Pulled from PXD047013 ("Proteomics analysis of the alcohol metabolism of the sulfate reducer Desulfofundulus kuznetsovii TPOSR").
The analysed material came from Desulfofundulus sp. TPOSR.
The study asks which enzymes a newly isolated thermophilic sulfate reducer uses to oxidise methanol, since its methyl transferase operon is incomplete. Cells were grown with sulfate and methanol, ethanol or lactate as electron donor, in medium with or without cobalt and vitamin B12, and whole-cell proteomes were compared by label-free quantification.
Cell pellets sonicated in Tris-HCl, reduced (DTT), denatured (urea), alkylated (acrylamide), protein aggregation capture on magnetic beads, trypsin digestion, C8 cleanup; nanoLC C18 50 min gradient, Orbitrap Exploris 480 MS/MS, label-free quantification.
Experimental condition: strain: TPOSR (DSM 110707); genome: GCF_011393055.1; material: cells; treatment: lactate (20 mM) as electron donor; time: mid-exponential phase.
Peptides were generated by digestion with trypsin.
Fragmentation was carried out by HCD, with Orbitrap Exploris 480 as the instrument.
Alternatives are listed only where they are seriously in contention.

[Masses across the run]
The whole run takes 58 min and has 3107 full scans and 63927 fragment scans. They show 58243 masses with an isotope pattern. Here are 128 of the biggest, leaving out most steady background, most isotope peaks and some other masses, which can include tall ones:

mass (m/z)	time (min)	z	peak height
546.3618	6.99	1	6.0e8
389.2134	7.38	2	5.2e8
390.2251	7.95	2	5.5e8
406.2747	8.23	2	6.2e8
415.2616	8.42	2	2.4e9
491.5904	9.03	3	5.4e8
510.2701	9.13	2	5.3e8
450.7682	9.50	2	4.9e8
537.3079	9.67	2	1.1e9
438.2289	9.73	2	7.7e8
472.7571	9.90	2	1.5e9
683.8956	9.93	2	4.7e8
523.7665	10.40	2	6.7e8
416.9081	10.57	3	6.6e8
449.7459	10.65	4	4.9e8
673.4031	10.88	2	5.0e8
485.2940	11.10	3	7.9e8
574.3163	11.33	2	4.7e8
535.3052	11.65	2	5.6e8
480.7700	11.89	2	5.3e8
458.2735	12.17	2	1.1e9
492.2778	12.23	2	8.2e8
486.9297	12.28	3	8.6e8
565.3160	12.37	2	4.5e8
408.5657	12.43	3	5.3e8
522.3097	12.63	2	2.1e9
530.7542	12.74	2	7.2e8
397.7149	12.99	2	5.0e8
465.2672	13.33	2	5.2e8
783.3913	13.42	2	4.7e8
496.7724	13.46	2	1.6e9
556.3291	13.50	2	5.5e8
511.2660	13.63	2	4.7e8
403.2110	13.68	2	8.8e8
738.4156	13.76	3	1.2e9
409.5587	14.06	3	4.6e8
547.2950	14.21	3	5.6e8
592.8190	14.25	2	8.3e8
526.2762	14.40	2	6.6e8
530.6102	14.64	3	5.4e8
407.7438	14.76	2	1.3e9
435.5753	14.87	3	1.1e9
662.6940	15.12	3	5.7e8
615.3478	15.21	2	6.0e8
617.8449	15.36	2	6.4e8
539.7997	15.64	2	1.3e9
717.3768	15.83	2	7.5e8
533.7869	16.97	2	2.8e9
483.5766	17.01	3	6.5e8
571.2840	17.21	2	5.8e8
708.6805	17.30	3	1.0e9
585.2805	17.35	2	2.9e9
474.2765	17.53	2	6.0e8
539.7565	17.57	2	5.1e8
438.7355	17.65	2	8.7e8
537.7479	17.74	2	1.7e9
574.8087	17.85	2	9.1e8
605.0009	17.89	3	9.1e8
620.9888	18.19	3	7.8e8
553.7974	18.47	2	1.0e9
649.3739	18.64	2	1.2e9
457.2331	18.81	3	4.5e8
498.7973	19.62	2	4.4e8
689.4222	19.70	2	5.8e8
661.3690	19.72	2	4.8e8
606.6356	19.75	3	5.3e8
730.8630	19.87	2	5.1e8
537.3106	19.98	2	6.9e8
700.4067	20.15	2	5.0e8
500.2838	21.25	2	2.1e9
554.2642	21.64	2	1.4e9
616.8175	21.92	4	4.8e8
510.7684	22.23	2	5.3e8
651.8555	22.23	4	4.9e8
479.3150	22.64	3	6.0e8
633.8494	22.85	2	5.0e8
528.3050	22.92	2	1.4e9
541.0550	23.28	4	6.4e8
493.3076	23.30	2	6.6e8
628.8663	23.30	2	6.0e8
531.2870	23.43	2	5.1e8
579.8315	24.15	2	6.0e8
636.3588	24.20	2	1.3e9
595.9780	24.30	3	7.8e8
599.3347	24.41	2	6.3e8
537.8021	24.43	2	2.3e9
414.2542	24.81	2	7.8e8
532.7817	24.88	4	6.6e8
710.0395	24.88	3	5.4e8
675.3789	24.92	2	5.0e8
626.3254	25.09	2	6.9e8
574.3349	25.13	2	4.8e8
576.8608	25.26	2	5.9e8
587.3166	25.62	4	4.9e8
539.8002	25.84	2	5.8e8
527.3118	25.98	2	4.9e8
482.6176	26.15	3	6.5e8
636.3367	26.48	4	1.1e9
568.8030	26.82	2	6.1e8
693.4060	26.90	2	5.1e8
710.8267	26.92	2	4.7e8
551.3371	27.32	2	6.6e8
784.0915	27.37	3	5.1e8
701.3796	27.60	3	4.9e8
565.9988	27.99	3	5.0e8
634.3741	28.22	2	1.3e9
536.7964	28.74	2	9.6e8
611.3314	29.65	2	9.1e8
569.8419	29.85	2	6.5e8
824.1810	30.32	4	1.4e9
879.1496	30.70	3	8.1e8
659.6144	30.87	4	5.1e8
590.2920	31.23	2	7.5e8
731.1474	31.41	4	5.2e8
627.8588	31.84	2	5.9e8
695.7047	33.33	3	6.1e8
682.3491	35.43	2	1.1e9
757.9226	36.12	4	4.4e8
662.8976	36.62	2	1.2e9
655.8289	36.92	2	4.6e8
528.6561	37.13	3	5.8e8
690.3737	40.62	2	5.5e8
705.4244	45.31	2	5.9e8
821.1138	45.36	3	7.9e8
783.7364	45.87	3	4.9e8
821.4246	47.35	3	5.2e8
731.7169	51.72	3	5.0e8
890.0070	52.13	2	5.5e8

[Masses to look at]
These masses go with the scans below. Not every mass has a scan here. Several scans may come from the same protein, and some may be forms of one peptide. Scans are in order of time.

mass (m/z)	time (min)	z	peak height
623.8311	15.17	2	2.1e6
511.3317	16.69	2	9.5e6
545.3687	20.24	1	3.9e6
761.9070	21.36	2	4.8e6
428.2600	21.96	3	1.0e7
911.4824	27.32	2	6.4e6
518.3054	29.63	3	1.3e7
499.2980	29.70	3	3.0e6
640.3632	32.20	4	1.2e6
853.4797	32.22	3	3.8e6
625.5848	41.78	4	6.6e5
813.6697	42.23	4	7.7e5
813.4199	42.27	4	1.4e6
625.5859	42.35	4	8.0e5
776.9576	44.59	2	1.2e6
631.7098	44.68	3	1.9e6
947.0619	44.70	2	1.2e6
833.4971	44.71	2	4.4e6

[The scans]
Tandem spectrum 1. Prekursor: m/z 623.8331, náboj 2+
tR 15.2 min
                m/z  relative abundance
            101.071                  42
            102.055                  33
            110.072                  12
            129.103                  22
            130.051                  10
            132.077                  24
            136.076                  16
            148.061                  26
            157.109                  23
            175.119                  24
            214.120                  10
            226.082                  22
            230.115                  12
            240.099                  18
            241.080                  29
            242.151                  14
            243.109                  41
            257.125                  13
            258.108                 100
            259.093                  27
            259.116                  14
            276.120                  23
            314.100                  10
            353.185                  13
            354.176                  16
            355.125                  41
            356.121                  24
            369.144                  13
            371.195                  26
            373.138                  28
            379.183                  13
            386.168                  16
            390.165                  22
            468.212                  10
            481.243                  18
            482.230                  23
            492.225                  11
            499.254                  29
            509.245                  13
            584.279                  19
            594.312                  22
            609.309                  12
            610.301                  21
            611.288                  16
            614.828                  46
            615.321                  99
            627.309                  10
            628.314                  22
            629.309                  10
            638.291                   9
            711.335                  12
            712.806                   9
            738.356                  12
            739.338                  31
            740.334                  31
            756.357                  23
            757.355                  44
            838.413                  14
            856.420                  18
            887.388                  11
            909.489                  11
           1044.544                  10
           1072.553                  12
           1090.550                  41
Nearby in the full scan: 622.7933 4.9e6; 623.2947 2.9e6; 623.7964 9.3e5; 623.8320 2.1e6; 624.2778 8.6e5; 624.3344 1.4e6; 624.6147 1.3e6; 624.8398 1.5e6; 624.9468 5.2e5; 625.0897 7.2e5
Fragment ions: 175.12 y1 +R, 509.25 y4 +NGY, 638.29 y5 +E, 1090.55 y9, 909.49 b8, 1072.55 b9 +Y, 157.11 y1-H2O, 492.23 y4-NH3, 1044.54 a9, 614.83 prec-H2O 2+, 615.32 prec-NH3 2+, 102.06 imm. E, 136.08 imm. Y
Putative peptide: RPILEENGYR
Confidence in the match: moderate, 80%
Close rivals: something unlisted [very weak, 20%]

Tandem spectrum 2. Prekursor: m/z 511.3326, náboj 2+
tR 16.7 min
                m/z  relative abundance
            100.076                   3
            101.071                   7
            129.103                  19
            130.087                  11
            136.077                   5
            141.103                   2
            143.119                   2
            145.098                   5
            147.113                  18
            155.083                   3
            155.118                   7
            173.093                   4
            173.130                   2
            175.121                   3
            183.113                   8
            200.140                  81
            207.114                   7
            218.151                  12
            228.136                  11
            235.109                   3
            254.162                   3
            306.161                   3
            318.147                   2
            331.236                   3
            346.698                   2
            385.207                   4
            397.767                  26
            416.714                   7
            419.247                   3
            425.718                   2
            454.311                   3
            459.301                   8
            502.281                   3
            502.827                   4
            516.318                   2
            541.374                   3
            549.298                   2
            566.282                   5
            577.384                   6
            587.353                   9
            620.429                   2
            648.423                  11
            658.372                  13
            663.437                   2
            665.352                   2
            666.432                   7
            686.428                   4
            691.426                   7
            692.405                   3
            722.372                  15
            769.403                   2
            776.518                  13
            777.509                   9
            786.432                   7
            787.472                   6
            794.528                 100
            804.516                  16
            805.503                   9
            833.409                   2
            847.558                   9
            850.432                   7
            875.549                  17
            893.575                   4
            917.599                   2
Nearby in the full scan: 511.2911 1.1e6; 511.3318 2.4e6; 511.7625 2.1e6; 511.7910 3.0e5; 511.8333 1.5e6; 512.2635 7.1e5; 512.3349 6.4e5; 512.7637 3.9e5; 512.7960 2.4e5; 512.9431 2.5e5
Fragment ions: 147.11 y1 +K, 218.15 y2 +A, 331.24 y3 +L, 541.37 y5 +PL, 794.53 y7 +PR, 397.77 y7 2+, 454.31 y8 2+ +I, 228.14 b2 +NI, 691.43 b6, 804.52 b7 +L, 875.55 b8 +A, 129.10 y1-H2O, 130.09 y1-NH3, 777.51 y7-NH3, 200.14 a2, 663.44 a6, 776.52 a7, 847.56 a8, 254.16 PR internal, 577.38 PRPLL internal, 648.42 PRPLLA internal
Putative peptide: NIPRPLLAK
Confidence in the match: very strong, 99%
Close rivals: none

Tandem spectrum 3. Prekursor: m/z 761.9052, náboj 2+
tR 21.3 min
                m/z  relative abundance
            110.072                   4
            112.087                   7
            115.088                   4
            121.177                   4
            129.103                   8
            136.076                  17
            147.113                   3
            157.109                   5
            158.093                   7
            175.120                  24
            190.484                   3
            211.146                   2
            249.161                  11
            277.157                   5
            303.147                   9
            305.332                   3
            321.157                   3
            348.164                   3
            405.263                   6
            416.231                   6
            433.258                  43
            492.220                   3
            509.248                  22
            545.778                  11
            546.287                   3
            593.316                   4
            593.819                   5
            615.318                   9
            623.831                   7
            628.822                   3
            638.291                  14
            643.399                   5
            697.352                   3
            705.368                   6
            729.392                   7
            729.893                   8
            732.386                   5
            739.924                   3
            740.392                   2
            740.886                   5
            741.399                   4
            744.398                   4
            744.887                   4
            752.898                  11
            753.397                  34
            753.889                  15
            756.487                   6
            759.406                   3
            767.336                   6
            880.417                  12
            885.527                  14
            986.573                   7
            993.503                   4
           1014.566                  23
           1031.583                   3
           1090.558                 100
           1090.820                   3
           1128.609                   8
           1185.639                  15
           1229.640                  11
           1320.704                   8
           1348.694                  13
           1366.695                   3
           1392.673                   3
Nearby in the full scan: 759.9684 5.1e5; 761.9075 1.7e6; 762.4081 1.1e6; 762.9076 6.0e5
Fragment ions: 175.12 y1 +R, 509.25 y4 +NGY, 638.29 y5 +E, 767.34 y6 +E, 880.42 y7 +L, 993.50 y8 +I, 1090.56 y9 +P, 545.78 y9 2+, 623.83 y10 2+ +R, 705.37 y11 2+ +Y, 277.16 b2 +IY, 433.26 b3 +R, 643.40 b5 +PI, 756.49 b6 +L, 885.53 b7 +E, 1014.57 b8 +E, 1128.61 b9 +N, 1185.64 b10 +G, 593.32 b10 2+, 1348.69 b11 +Y, 157.11 y1-H2O, 158.09 y1-NH3, 321.16 y2-NH3, 492.22 y4-NH3, 1229.64 y10-NH3, 615.32 y10-NH3 2+, 416.23 b3-NH3, 249.16 a2, 405.26 a3, 986.57 a8, 1320.70 a11, 752.90 prec-H2O 2+, 753.40 prec-NH3 2+, 211.15 PI internal, 112.09 imm. R-NH3, 136.08 imm. Y, 593.82 b10 2+ isotope
Putative peptide: IYRPILEENGYR
Confidence in the match: very strong, 99%
Close rivals: none

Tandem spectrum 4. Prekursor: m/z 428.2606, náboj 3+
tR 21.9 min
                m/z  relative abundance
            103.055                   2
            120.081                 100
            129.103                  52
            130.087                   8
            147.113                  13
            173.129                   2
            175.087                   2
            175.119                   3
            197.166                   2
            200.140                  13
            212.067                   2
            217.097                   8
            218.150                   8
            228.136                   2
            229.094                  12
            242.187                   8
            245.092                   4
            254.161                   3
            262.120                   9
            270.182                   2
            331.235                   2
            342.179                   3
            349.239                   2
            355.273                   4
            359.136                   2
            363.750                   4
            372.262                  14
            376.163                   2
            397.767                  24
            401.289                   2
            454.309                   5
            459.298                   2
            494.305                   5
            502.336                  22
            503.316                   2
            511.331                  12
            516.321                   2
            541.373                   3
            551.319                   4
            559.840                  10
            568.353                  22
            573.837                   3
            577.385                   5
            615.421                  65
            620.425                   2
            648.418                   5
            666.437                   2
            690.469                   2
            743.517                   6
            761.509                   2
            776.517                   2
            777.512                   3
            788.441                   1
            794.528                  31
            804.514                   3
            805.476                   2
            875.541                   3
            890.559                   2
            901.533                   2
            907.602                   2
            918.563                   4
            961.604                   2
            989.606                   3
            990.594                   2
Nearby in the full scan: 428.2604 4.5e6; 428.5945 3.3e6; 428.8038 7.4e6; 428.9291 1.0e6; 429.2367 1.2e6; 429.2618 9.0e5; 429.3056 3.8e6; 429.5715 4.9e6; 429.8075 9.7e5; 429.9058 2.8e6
Relative to scan 2, this peptide measures about 261.11 Da heavier. Shared peaks include scan 2's y1, y2, y3, y5, y7, y7 2+ and y8 2+.
Fragment ions: 147.11 y1 +K, 218.15 y2 +A, 331.24 y3 +L, 541.37 y5 +PL, 349.24 y6 2+ +R, 794.53 y7 +P, 397.77 y7 2+, 454.31 y8 2+ +I, 511.33 y9 2+ +N, 568.35 y10 2+ +N, 262.12 b2 +FN, 376.16 b3 +N, 129.10 y1-H2O, 130.09 y1-NH3, 200.14 y2-H2O, 559.84 y10-NH3 2+, 245.09 b2-NH3, 359.14 b3-NH3, 228.14 NI internal, 229.09 NN internal, 254.16 PR internal, 342.18 NNI internal, 577.39 PRPLL internal, 648.42 PRPLLA internal, 120.08 imm. F
Putative peptide: FNNIPRPLLAK
Confidence in the match: very strong, 99%
Close rivals: none

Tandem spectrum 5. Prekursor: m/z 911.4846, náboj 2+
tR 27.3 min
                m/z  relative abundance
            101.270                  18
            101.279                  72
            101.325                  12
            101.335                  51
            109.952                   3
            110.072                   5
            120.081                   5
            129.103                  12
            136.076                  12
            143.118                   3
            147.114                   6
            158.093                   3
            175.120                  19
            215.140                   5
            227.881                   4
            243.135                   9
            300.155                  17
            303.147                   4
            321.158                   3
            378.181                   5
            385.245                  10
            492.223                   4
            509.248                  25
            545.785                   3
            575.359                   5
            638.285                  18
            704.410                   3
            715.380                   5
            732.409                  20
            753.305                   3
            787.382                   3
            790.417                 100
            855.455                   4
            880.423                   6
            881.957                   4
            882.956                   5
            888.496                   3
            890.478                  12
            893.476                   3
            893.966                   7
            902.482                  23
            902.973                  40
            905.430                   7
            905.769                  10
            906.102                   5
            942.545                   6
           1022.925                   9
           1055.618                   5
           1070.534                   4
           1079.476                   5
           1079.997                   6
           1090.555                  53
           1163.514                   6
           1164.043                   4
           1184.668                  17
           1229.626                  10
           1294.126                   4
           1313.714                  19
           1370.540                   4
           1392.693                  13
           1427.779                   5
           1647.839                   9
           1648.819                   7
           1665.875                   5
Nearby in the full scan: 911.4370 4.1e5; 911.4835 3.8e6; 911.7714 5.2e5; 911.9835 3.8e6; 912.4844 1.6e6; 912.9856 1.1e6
Compared with scan 3, this peptide measures about 299.16 Da heavier. Shared peaks include that scan's y1, y4, y5, y7, y9 and y9 2+. Moved by the same mass: that scan's b3 to 732.41 (b6 here), b5 to 942.55 (b8 here), b7 to 1184.67 (b10 here), b8 to 1313.71 (b11 here), b9 to 1427.78 (b12 here).
Fragment ions: 175.12 y1 +R, 509.25 y4 +NGY, 638.29 y5 +E, 880.42 y7 +LE, 1090.56 y9 +PI, 545.79 y9 2+, 790.42 y13 2+, 243.14 b2 +IE, 300.16 b3 +G, 732.41 b6 +IYR, 942.55 b8 +PI, 1055.62 b9 +L, 1184.67 b10 +E, 1313.71 b11 +E, 1427.78 b12 +N, 1647.84 b14 +GY, 158.09 y1-NH3, 321.16 y2-NH3, 378.18 y3-NH3, 492.22 y4-NH3, 1229.63 y10-NH3, 1392.69 y11-NH3, 715.38 b6-NH3, 215.14 a2, 704.41 a6, 902.48 prec-H2O 2+, 902.97 prec-NH3 2+, 136.08 imm. Y
Putative peptide: IEGIYRPILEENGYR
Confidence in the match: very strong, 99%
Close rivals: none

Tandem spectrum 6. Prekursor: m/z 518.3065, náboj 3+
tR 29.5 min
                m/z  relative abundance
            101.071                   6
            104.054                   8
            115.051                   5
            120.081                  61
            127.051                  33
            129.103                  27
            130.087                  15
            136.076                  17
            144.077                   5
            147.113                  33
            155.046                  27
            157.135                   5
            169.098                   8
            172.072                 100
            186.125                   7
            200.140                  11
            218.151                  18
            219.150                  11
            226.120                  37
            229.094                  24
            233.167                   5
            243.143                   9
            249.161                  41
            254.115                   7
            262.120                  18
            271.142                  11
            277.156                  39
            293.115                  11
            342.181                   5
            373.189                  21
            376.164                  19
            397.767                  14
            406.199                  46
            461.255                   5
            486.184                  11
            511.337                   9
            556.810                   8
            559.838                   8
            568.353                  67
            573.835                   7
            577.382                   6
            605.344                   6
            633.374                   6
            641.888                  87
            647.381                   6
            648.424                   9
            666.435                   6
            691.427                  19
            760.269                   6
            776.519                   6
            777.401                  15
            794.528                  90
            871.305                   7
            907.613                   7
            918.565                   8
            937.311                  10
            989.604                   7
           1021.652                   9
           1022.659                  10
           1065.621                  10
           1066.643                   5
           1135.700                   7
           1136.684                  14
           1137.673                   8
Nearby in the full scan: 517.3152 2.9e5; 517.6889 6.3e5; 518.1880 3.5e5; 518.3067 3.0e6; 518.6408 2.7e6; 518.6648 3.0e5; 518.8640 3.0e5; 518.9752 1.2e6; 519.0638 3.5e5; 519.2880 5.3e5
Against scan 4, this peptide measures about 270.14 Da heavier. Shared peaks include that scan's y1, y2, y7, y7 2+ and y10 2+.
Fragment ions: 147.11 y1 +K, 218.15 y2 +A, 794.53 y7, 397.77 y7 2+, 907.61 y8 +I, 1021.65 y9 +N, 1135.70 y10 +N, 568.35 y10 2+, 641.89 y11 2+ +F, 691.43 y12 2+ +V, 172.07 b2 +GN, 271.14 b3 +V, 129.10 y1-H2O, 130.09 y1-NH3, 200.14 y2-H2O, 559.84 y10-NH3 2+, 633.37 y11-NH3 2+, 155.05 b2-NH3, 254.12 b3-NH3, 144.08 a2, 243.14 a3, 229.09 NN internal, 262.12 FN internal, 342.18 NNI internal, 376.16 FNN internal, 577.38 PRPLL internal, 648.42 PRPLLA internal, 120.08 imm. F, 1022.66 y9 isotope
Putative peptide: GNVFNNIPRPLLAK
Confidence in the match: very strong, 99%
Close rivals: none

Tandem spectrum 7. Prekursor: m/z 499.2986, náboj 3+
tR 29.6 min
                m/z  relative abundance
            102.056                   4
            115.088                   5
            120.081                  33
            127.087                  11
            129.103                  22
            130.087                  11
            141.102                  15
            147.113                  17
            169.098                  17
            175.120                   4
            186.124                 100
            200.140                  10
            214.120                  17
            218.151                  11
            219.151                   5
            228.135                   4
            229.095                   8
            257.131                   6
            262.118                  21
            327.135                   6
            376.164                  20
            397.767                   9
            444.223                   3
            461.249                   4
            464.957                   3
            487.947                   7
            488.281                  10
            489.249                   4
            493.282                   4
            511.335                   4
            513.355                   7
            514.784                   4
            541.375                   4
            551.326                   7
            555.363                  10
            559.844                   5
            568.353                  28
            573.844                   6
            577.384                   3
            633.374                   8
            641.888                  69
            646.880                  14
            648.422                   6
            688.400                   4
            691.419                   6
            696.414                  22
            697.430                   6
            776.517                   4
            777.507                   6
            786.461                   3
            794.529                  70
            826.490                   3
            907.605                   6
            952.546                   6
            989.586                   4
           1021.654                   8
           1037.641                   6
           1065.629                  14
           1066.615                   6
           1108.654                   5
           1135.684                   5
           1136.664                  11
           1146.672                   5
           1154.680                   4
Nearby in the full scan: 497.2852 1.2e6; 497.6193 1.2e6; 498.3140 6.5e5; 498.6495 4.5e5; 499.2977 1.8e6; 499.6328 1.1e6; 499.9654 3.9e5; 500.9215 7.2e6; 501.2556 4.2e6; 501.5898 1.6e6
Against scan 6, this peptide measures about 57.02 Da lighter. Recurring here: scan 6's y7, y7 2+, y8, y9, y10, y10 2+, y11 2+ and y12 2+. Shifted by that mass: that scan's b3 to 214.12 (b2 here).
Fragment ions: 147.11 y1 +K, 218.15 y2 +A, 541.38 y5 +PLL, 794.53 y7 +PR, 397.77 y7 2+, 907.61 y8 +I, 1021.65 y9 +N, 511.34 y9 2+, 1135.68 y10 +N, 568.35 y10 2+, 641.89 y11 2+ +F, 691.42 y12 2+ +V, 214.12 b2 +NV, 129.10 y1-H2O, 130.09 y1-NH3, 200.14 y2-H2O, 777.51 y7-NH3, 559.84 y10-NH3 2+, 633.37 y11-NH3 2+, 186.12 a2, 228.14 NI internal, 229.10 NN internal, 262.12 FN internal, 376.16 FNN internal, 489.25 FNNI internal, 577.38 PRPLL internal, 648.42 PRPLLA internal, 120.08 imm. F
Putative peptide: NVFNNIPRPLLAK
Confidence in the match: very strong, 99%
Close rivals: none

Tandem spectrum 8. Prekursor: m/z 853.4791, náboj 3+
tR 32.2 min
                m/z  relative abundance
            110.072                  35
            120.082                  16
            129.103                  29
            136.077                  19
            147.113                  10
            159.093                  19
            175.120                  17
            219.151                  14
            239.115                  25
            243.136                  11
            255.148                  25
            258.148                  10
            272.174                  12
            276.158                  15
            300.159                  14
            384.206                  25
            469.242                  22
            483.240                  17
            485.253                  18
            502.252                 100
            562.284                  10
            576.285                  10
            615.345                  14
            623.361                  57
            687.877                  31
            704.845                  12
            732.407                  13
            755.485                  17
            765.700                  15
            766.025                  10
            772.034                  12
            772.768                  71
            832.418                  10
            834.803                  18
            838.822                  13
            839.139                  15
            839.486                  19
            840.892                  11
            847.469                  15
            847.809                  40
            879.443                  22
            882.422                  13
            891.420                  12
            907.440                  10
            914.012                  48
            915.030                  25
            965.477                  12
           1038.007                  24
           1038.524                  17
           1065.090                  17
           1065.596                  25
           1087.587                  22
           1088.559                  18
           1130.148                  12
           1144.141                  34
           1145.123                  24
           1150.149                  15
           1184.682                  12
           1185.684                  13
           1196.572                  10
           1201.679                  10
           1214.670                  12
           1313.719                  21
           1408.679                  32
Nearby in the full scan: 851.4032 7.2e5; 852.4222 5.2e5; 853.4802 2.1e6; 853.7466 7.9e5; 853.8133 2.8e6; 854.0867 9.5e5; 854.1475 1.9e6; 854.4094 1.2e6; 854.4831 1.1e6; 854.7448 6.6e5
Against scan 5, this peptide measures about 736.46 Da heavier. The peaks in common include scan 5's b2, b3, b6, b10, b11 and y1. Shifted by that mass, divided by the ion's charge: that scan's y9 2+ to 914.01 (y16 2+ here).
Fragment ions: 175.12 y1 +R, 272.17 y2 +P, 755.49 y7, 623.36 y11 2+, 687.88 y12 2+ +E, 914.01 y16 2+, 1130.15 y19 2+ +IYR, 772.77 y20 3+ +G, 243.14 b2 +IE, 300.16 b3 +G, 732.41 b6 +IYR, 1184.68 b10, 1313.72 b11 +E, 1087.59 b19 2+, 1144.14 b20 2+ +I, 255.15 y2-NH3, 1065.09 y18-NH3 2+, 1150.15 y20-NH3 2+, 1214.67 y21-NH3 2+, 847.47 prec-H2O 3+, 847.81 prec-NH3 3+, 136.08 imm. Y, 1065.60 y18-NH3 2+ isotope, 1185.68 b10 isotope
Putative peptide: IEGIYRPILEENGYRTLGVIPR
Confidence in the match: strong, 90%
Close rivals: none
Apparently also in the isolation window: FVHTPM(+15.99)VHWPDSMVTYIPEEK, 3+, precursor 853.75. Ions: 147.11 y1, 276.16 y2, 384.21 b3, 485.25 b4, 502.25 y4, 965.48 b8, 1408.68 y12

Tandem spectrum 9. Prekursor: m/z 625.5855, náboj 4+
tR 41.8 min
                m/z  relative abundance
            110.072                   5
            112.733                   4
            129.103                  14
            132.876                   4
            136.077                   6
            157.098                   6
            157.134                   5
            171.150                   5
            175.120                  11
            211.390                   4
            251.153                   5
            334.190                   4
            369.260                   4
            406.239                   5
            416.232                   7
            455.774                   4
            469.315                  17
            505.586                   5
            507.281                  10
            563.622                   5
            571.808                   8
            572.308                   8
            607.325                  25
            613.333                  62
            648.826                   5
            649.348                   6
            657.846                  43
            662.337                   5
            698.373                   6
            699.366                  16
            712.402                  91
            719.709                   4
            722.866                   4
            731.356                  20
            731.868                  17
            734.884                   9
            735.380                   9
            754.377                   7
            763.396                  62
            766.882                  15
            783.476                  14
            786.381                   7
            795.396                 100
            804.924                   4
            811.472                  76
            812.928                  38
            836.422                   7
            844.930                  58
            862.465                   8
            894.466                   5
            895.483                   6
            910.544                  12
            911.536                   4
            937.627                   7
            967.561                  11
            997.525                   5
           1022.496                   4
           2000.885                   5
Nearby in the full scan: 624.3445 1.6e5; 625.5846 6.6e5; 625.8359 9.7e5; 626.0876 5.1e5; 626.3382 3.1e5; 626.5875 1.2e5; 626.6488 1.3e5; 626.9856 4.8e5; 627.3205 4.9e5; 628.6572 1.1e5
Fragment ions: 175.12 y1 +R, 507.28 y8 2+, 571.81 y9 2+ +E, 607.33 y10 2+ +A, 657.85 y11 2+ +T, 766.88 y13 2+ +AM(+15.99), 795.40 y14 2+ +G, 844.93 y15 2+ +V, 563.62 y15 3+, 894.47 y16 2+ +V, 369.26 b3 +RLV, 613.33 b5 +ED, 712.40 b6 +V, 811.47 b7 +V, 406.24 b7 2+, 910.54 b8 +V, 455.77 b8 2+, 967.56 b9 +G, 763.40 y14-CH4SO 2+, 812.93 y15-CH4SO 2+, 836.42 y15-NH3 2+, 862.47 y16-CH4SO 2+, 734.88 b14-H2O 2+, 735.38 b14-NH3 2+, 783.48 a7, 129.10 VG-CO internal, 157.10 VG internal, 136.08 imm. Y, 572.31 y9 2+ isotope
Putative peptide: RLVEDVVVGAM(+15.99)TAESALSYFR(+14.02)R
Confidence in the match: weak, 50%
Close rivals: RLVEDVVVGAM(+15.99)TAE(+14.02)SALSYFRR [very weak, 25%]; something unlisted [very weak, 25%]

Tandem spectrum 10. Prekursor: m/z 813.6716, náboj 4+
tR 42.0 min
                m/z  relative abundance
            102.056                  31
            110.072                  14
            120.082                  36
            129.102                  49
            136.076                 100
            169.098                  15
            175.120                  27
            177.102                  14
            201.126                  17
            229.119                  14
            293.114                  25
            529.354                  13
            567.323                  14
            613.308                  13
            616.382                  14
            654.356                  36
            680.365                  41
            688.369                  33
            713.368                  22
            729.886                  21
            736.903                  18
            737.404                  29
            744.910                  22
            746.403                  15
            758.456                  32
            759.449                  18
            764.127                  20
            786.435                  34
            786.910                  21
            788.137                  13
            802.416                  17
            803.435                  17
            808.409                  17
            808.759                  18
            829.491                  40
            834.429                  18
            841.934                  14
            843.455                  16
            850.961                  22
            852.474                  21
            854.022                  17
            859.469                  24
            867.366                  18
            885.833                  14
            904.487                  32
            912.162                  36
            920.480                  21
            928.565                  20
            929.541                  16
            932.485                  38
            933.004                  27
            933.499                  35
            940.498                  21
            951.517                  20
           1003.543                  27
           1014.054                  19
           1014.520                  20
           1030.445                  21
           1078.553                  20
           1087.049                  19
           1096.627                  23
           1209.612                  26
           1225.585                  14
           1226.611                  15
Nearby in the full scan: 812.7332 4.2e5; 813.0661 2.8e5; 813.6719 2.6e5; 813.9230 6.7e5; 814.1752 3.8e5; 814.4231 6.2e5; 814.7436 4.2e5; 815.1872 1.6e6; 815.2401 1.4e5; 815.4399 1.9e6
Fragment ions: 175.12 y1 +R, 746.40 y6, 803.44 y7 +G, 904.49 y8 +T, 567.32 b5, 654.36 b6 +S, 852.47 b8 +PT, 951.52 b9 +V, 1209.61 b11 +EE, 933.50 b9-H2O, 102.06 imm. E, 136.08 imm. Y
Putative peptide: RPEIASPTVEEYYEVLGGEILTGSENLKR as its M+2 isotope
Confidence in the match: strong, 90%
Close rivals: none

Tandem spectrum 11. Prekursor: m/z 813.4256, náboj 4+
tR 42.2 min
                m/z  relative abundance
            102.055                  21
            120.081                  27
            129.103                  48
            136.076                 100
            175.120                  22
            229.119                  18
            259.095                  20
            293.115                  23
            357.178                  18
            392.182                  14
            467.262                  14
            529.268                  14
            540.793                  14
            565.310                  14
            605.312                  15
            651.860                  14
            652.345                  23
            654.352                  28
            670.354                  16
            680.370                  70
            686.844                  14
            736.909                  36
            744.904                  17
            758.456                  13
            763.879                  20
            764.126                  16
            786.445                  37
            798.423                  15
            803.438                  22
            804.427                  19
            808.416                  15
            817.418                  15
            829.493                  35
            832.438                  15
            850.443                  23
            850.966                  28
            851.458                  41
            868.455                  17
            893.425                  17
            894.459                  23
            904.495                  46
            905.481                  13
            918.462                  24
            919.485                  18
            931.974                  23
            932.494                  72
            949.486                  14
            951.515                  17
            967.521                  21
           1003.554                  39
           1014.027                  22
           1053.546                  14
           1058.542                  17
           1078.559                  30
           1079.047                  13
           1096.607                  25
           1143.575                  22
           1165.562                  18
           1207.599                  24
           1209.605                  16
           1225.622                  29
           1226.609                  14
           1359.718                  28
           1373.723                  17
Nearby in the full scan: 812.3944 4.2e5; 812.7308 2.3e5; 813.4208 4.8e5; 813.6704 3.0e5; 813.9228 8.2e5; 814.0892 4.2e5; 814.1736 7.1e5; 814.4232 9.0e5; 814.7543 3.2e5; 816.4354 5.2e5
Fragment ions: 175.12 y1 +R, 803.44 y7, 904.50 y8 +T, 1373.72 y13, 654.35 b6, 951.52 b9 +PTV, 540.79 b10 2+ +E, 1209.61 b11 +E, 605.31 b11 2+, 686.84 b12 2+ +Y, 467.26 b9-H2O 2+, 357.18 ENL internal, 392.18 YEV internal, 102.06 imm. E, 136.08 imm. Y
Putative peptide: RPEIASPTVEEYYEVLGGEILTGSENLKR as its M+1 isotope
Confidence in the match: strong, 90%
Close rivals: none

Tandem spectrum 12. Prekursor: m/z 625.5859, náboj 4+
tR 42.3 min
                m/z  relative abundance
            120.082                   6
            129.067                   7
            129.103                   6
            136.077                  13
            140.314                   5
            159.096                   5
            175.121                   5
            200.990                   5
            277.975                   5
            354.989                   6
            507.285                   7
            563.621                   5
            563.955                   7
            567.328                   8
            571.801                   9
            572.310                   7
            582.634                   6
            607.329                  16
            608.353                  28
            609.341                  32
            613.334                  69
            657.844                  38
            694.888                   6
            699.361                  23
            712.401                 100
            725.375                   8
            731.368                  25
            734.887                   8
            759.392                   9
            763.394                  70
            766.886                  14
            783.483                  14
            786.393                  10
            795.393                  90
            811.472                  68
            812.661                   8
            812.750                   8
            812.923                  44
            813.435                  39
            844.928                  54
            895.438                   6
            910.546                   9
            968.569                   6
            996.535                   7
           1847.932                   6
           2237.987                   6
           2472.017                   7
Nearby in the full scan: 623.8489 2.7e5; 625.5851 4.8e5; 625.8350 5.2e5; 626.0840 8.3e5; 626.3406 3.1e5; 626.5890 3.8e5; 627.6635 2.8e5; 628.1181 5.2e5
Fragment ions: 175.12 y1 +R, 507.29 y8 2+, 571.80 y9 2+ +E, 607.33 y10 2+ +A, 657.84 y11 2+ +T, 731.37 y12 2+ +M(+15.99), 766.89 y13 2+ +A, 795.39 y14 2+ +G, 844.93 y15 2+ +V, 563.62 y15 3+, 613.33 b5, 712.40 b6 +V, 811.47 b7 +V, 910.55 b8 +V, 725.38 y5-NH3, 996.54 y8-NH3, 699.36 y12-CH4SO 2+, 763.39 y14-CH4SO 2+, 786.39 y14-H2O 2+, 734.89 b14-H2O 2+, 129.07 GA internal, 120.08 imm. F, 136.08 imm. Y, 563.96 y15 3+ isotope
Putative peptide: RLVEDVVVGAM(+15.99)TAESALSYFR(+14.02)R
Confidence in the match: moderate, 80%
Close rivals: something unlisted [very weak, 20%]

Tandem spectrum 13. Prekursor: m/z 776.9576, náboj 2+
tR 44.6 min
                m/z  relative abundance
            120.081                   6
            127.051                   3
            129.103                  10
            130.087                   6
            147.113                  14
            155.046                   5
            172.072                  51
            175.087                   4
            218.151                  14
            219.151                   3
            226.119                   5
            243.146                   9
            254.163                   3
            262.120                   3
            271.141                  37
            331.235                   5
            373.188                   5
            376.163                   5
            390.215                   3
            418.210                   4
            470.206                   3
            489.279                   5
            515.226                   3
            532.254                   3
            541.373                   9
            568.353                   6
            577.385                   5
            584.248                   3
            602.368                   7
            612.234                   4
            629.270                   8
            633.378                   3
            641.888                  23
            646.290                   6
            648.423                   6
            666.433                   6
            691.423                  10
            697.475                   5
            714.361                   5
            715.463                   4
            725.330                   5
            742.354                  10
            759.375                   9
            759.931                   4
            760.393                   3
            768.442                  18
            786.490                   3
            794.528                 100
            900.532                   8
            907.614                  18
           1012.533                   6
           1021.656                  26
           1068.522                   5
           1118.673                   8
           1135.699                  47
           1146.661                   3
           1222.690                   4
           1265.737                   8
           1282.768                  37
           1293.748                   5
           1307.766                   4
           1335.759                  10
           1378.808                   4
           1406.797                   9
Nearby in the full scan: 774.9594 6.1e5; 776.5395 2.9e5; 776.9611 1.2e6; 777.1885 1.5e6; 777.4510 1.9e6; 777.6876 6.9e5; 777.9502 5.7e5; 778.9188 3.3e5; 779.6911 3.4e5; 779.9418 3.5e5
The same neutral mass as scan 6, in a different charge state, but 15 min later. Recurring here: that scan's y2, y7, y8, y9, y10, y10 2+, y11 2+ and y12 2+.
Fragment ions: 147.11 y1 +K, 218.15 y2 +A, 331.24 y3 +L, 541.37 y5 +PL, 697.48 y6 +R, 794.53 y7 +P, 907.61 y8 +I, 1021.66 y9 +N, 1135.70 y10 +N, 568.35 y10 2+, 1282.77 y11 +F, 641.89 y11 2+, 691.42 y12 2+ +V, 172.07 b2 +GN, 271.14 b3 +V, 418.21 b4 +F, 532.25 b5 +N, 759.38 b7 +NI, 1012.53 b9 +PR, 1335.76 b12 +PLL, 1406.80 b13 +A, 129.10 y1-H2O, 130.09 y1-NH3, 1118.67 y10-NH3, 1265.74 y11-NH3, 633.38 y11-NH3 2+, 155.05 b2-NH3, 515.23 b5-NH3, 629.27 b6-NH3, 742.35 b7-NH3, 243.15 a3, 390.22 a4, 1307.77 a12, 1378.81 a13, 768.44 prec-NH3 2+, 254.16 PR internal, 262.12 FN internal, 376.16 FNN internal, 577.39 PRPLL internal, 648.42 PRPLLA internal, 120.08 imm. F
Putative peptide: GNVFNNIPRPLLAK
Confidence in the match: very strong, 99%
Close rivals: none

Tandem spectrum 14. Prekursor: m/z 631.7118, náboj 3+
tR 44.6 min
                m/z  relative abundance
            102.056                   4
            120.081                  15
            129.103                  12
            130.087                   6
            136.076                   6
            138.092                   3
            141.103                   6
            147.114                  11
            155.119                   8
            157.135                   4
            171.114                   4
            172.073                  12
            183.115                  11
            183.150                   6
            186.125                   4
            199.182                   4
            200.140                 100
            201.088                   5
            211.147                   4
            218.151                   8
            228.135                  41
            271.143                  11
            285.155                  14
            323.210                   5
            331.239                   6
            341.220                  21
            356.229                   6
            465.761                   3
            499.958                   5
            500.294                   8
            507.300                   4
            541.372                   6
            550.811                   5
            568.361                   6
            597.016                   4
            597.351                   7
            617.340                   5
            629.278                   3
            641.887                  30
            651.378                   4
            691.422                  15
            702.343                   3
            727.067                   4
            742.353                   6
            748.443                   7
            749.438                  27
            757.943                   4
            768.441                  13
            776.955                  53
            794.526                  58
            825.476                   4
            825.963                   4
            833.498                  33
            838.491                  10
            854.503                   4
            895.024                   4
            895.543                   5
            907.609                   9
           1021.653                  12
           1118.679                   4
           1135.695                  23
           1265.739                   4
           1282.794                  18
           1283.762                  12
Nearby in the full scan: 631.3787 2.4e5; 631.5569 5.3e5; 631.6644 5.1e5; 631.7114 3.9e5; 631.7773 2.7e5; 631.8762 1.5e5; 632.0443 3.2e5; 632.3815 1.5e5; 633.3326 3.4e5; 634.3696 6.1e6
Against scan 13, the neutral mass is about 340.21 Da heavier. The peaks in common include that scan's y5, y7, y8, y9, y10, y10 2+, y11 2+ and y12 2+.
Fragment ions: 147.11 y1 +K, 218.15 y2 +A, 331.24 y3 +L, 541.37 y5 +PL, 794.53 y7 +PR, 907.61 y8 +I, 1021.65 y9 +N, 1135.70 y10 +N, 568.36 y10 2+, 641.89 y11 2+ +F, 691.42 y12 2+ +V, 748.44 y13 2+ +N, 776.96 y14 2+ +G, 833.50 y15 2+ +L, 228.14 b2 +NL, 341.22 b3 +L, 838.49 b15 2+, 129.10 y1-H2O, 130.09 y1-NH3, 1118.68 y10-NH3, 1265.74 y11-NH3, 768.44 y14-NH3 2+, 323.21 b3-H2O, 200.14 a2, 171.11 LG internal, 172.07 GN internal, 271.14 GNV internal, 285.16 LGN internal, 120.08 imm. F
Putative peptide: NLLGNVFNNIPRPLLAK
Confidence in the match: very strong, 99%
Close rivals: none

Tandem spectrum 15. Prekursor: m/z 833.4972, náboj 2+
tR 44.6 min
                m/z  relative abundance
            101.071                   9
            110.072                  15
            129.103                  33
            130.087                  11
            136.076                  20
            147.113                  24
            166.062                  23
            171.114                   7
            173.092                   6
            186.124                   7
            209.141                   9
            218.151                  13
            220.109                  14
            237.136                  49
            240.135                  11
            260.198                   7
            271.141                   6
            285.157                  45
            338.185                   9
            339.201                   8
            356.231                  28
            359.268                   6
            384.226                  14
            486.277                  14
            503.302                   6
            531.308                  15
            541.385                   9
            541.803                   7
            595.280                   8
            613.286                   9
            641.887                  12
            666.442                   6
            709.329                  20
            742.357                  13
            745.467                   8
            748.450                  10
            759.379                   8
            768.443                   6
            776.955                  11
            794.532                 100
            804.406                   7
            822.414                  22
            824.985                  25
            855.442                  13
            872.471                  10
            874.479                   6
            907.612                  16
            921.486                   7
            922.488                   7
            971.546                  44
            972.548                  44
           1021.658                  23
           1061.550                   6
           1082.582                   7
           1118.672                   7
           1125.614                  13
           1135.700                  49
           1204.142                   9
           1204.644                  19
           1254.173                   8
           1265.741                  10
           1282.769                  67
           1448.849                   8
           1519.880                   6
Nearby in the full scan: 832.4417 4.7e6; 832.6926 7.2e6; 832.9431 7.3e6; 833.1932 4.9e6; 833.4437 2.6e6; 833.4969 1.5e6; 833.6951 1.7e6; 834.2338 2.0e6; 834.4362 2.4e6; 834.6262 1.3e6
Relative to scan 13, this peptide measures about 113.08 Da heavier. Recurring here: that scan's y1, y2, y7, y8, y9, y10, y11 and y11 2+. Shifted by that mass: that scan's b2 to 285.16 (b3 here), b3 to 384.23 (b4 here), b7 to 872.47 (b8 here), b9 to 1125.61 (b10 here), b12 to 1448.85 (b13 here).
Fragment ions: 147.11 y1 +K, 218.15 y2 +A, 794.53 y7, 907.61 y8 +I, 1021.66 y9 +N, 1135.70 y10 +N, 1282.77 y11 +F, 641.89 y11 2+, 748.45 y13 2+ +NV, 776.96 y14 2+ +G, 171.11 b2 +LG, 285.16 b3 +N, 384.23 b4 +V, 759.38 b7 +FNN, 872.47 b8 +I, 1125.61 b10 +PR, 1448.85 b13 +PLL, 1519.88 b14 +A, 129.10 y1-H2O, 130.09 y1-NH3, 1118.67 y10-NH3, 1265.74 y11-NH3, 768.44 y14-NH3 2+, 742.36 b7-NH3, 855.44 b8-NH3, 356.23 a4, 824.99 prec-NH3 2+, 271.14 GNV internal
Putative peptide: LGNVFNNIPRPLLAK
Confidence in the match: very strong, 99%
Close rivals: none

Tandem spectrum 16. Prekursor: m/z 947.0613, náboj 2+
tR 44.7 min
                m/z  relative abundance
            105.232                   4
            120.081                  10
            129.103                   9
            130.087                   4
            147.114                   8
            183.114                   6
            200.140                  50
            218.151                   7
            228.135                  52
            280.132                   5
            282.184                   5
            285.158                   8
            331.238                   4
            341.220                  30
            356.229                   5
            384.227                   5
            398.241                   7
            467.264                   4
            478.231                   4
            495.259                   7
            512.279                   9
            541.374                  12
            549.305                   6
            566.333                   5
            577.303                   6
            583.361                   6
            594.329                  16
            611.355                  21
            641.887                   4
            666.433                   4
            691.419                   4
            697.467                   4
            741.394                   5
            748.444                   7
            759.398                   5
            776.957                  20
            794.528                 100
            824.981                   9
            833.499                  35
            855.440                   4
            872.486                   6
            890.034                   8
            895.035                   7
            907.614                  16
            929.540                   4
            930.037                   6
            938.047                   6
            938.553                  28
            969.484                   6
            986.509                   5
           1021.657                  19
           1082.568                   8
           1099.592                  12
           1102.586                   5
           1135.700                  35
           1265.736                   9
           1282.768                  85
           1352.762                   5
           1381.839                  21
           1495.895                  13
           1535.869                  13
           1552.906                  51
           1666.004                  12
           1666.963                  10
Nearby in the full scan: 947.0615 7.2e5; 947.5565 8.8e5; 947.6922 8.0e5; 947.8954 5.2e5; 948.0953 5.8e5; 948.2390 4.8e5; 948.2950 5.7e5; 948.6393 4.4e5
Same neutral mass as scan 14, at another charge and at about the same time. Shared peaks include that scan's y8, y9, y10, y11 2+, y12 2+, y13 2+, y14 2+ and y15 2+.
Fragment ions: 147.11 y1 +K, 218.15 y2 +A, 331.24 y3 +L, 541.37 y5 +PL, 794.53 y7 +PR, 907.61 y8 +I, 1021.66 y9 +N, 1135.70 y10 +N, 1282.77 y11 +F, 641.89 y11 2+, 1381.84 y12 +V, 691.42 y12 2+, 1495.90 y13 +N, 748.44 y13 2+, 1552.91 y14 +G, 776.96 y14 2+, 1666.00 y15 +L, 833.50 y15 2+, 890.03 y16 2+ +L, 228.14 b2 +NL, 341.22 b3 +L, 398.24 b4 +G, 611.36 b6 +NV, 986.51 b9 +FNN, 1099.59 b10 +I, 1352.76 b12 +PR, 129.10 y1-H2O, 130.09 y1-NH3, 1265.74 y11-NH3, 1535.87 y14-NH3, 824.98 y15-NH3 2+, 495.26 b5-NH3, 594.33 b6-NH3, 741.39 b7-NH3, 855.44 b8-NH3, 969.48 b9-NH3, 1082.57 b10-NH3, 200.14 a2, 583.36 a6, 938.55 prec-NH3 2+, 285.16 LGN internal, 384.23 LGNV internal, 120.08 imm. F
Putative peptide: NLLGNVFNNIPRPLLAK
Confidence in the match: very strong, 99%
Close rivals: none

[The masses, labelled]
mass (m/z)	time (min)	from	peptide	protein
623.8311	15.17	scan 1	RPILEENGYR (uncertain)	DRTGG domain-containing protein (A0A1M6EMC6), if the peptide is right
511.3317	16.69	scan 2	NIPRPLLAK	DRTGG domain-containing protein (A0A1M6EMC6)
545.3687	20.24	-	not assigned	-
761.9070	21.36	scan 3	IYRPILEENGYR	DRTGG domain-containing protein (A0A1M6EMC6)
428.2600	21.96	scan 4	FNNIPRPLLAK	DRTGG domain-containing protein (A0A1M6EMC6)
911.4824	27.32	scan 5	IEGIYRPILEENGYR	DRTGG domain-containing protein (A0A1M6EMC6)
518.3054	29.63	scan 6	GNVFNNIPRPLLAK	DRTGG domain-containing protein (A0A1M6EMC6)
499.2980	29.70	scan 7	NVFNNIPRPLLAK	DRTGG domain-containing protein (A0A1M6EMC6)
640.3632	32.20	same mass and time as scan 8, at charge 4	IEGIYRPILEENGYRTLGVIPR	DRTGG domain-containing protein (A0A1M6EMC6)
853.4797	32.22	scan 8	IEGIYRPILEENGYRTLGVIPR	DRTGG domain-containing protein (A0A1M6EMC6)
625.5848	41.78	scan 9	RLVEDVVVGAM(+15.99)TAESALSYFR(+14.02)R (uncertain)	DRTGG domain-containing protein (A0A1M6EMC6), if the peptide is right
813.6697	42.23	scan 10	RPEIASPTVEEYYEVLGGEILTGSENLKR as its M+2 isotope	DRTGG domain-containing protein (A0A1M6EMC6)
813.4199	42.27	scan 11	RPEIASPTVEEYYEVLGGEILTGSENLKR as its M+1 isotope	DRTGG domain-containing protein (A0A1M6EMC6)
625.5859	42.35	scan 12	RLVEDVVVGAM(+15.99)TAESALSYFR(+14.02)R (uncertain)	DRTGG domain-containing protein (A0A1M6EMC6), if the peptide is right
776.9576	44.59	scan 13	GNVFNNIPRPLLAK	DRTGG domain-containing protein (A0A1M6EMC6)
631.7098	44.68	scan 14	NLLGNVFNNIPRPLLAK	DRTGG domain-containing protein (A0A1M6EMC6)
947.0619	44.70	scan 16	NLLGNVFNNIPRPLLAK	DRTGG domain-containing protein (A0A1M6EMC6)
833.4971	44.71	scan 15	LGNVFNNIPRPLLAK	DRTGG domain-containing protein (A0A1M6EMC6)

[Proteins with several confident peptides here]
- Scans 2, 3, 4, 5, 6, 7, 8, 10, 11, 13, 14, 15 and 16: 10 peptides of DRTGG domain-containing protein (SAMN02745219_01242, A0A1M6EMC6, Desulfofundulus thermosubterraneus). These scans cover residues 161-228 of its 349 residues. Scans 1, 9 and 12 may belong here too.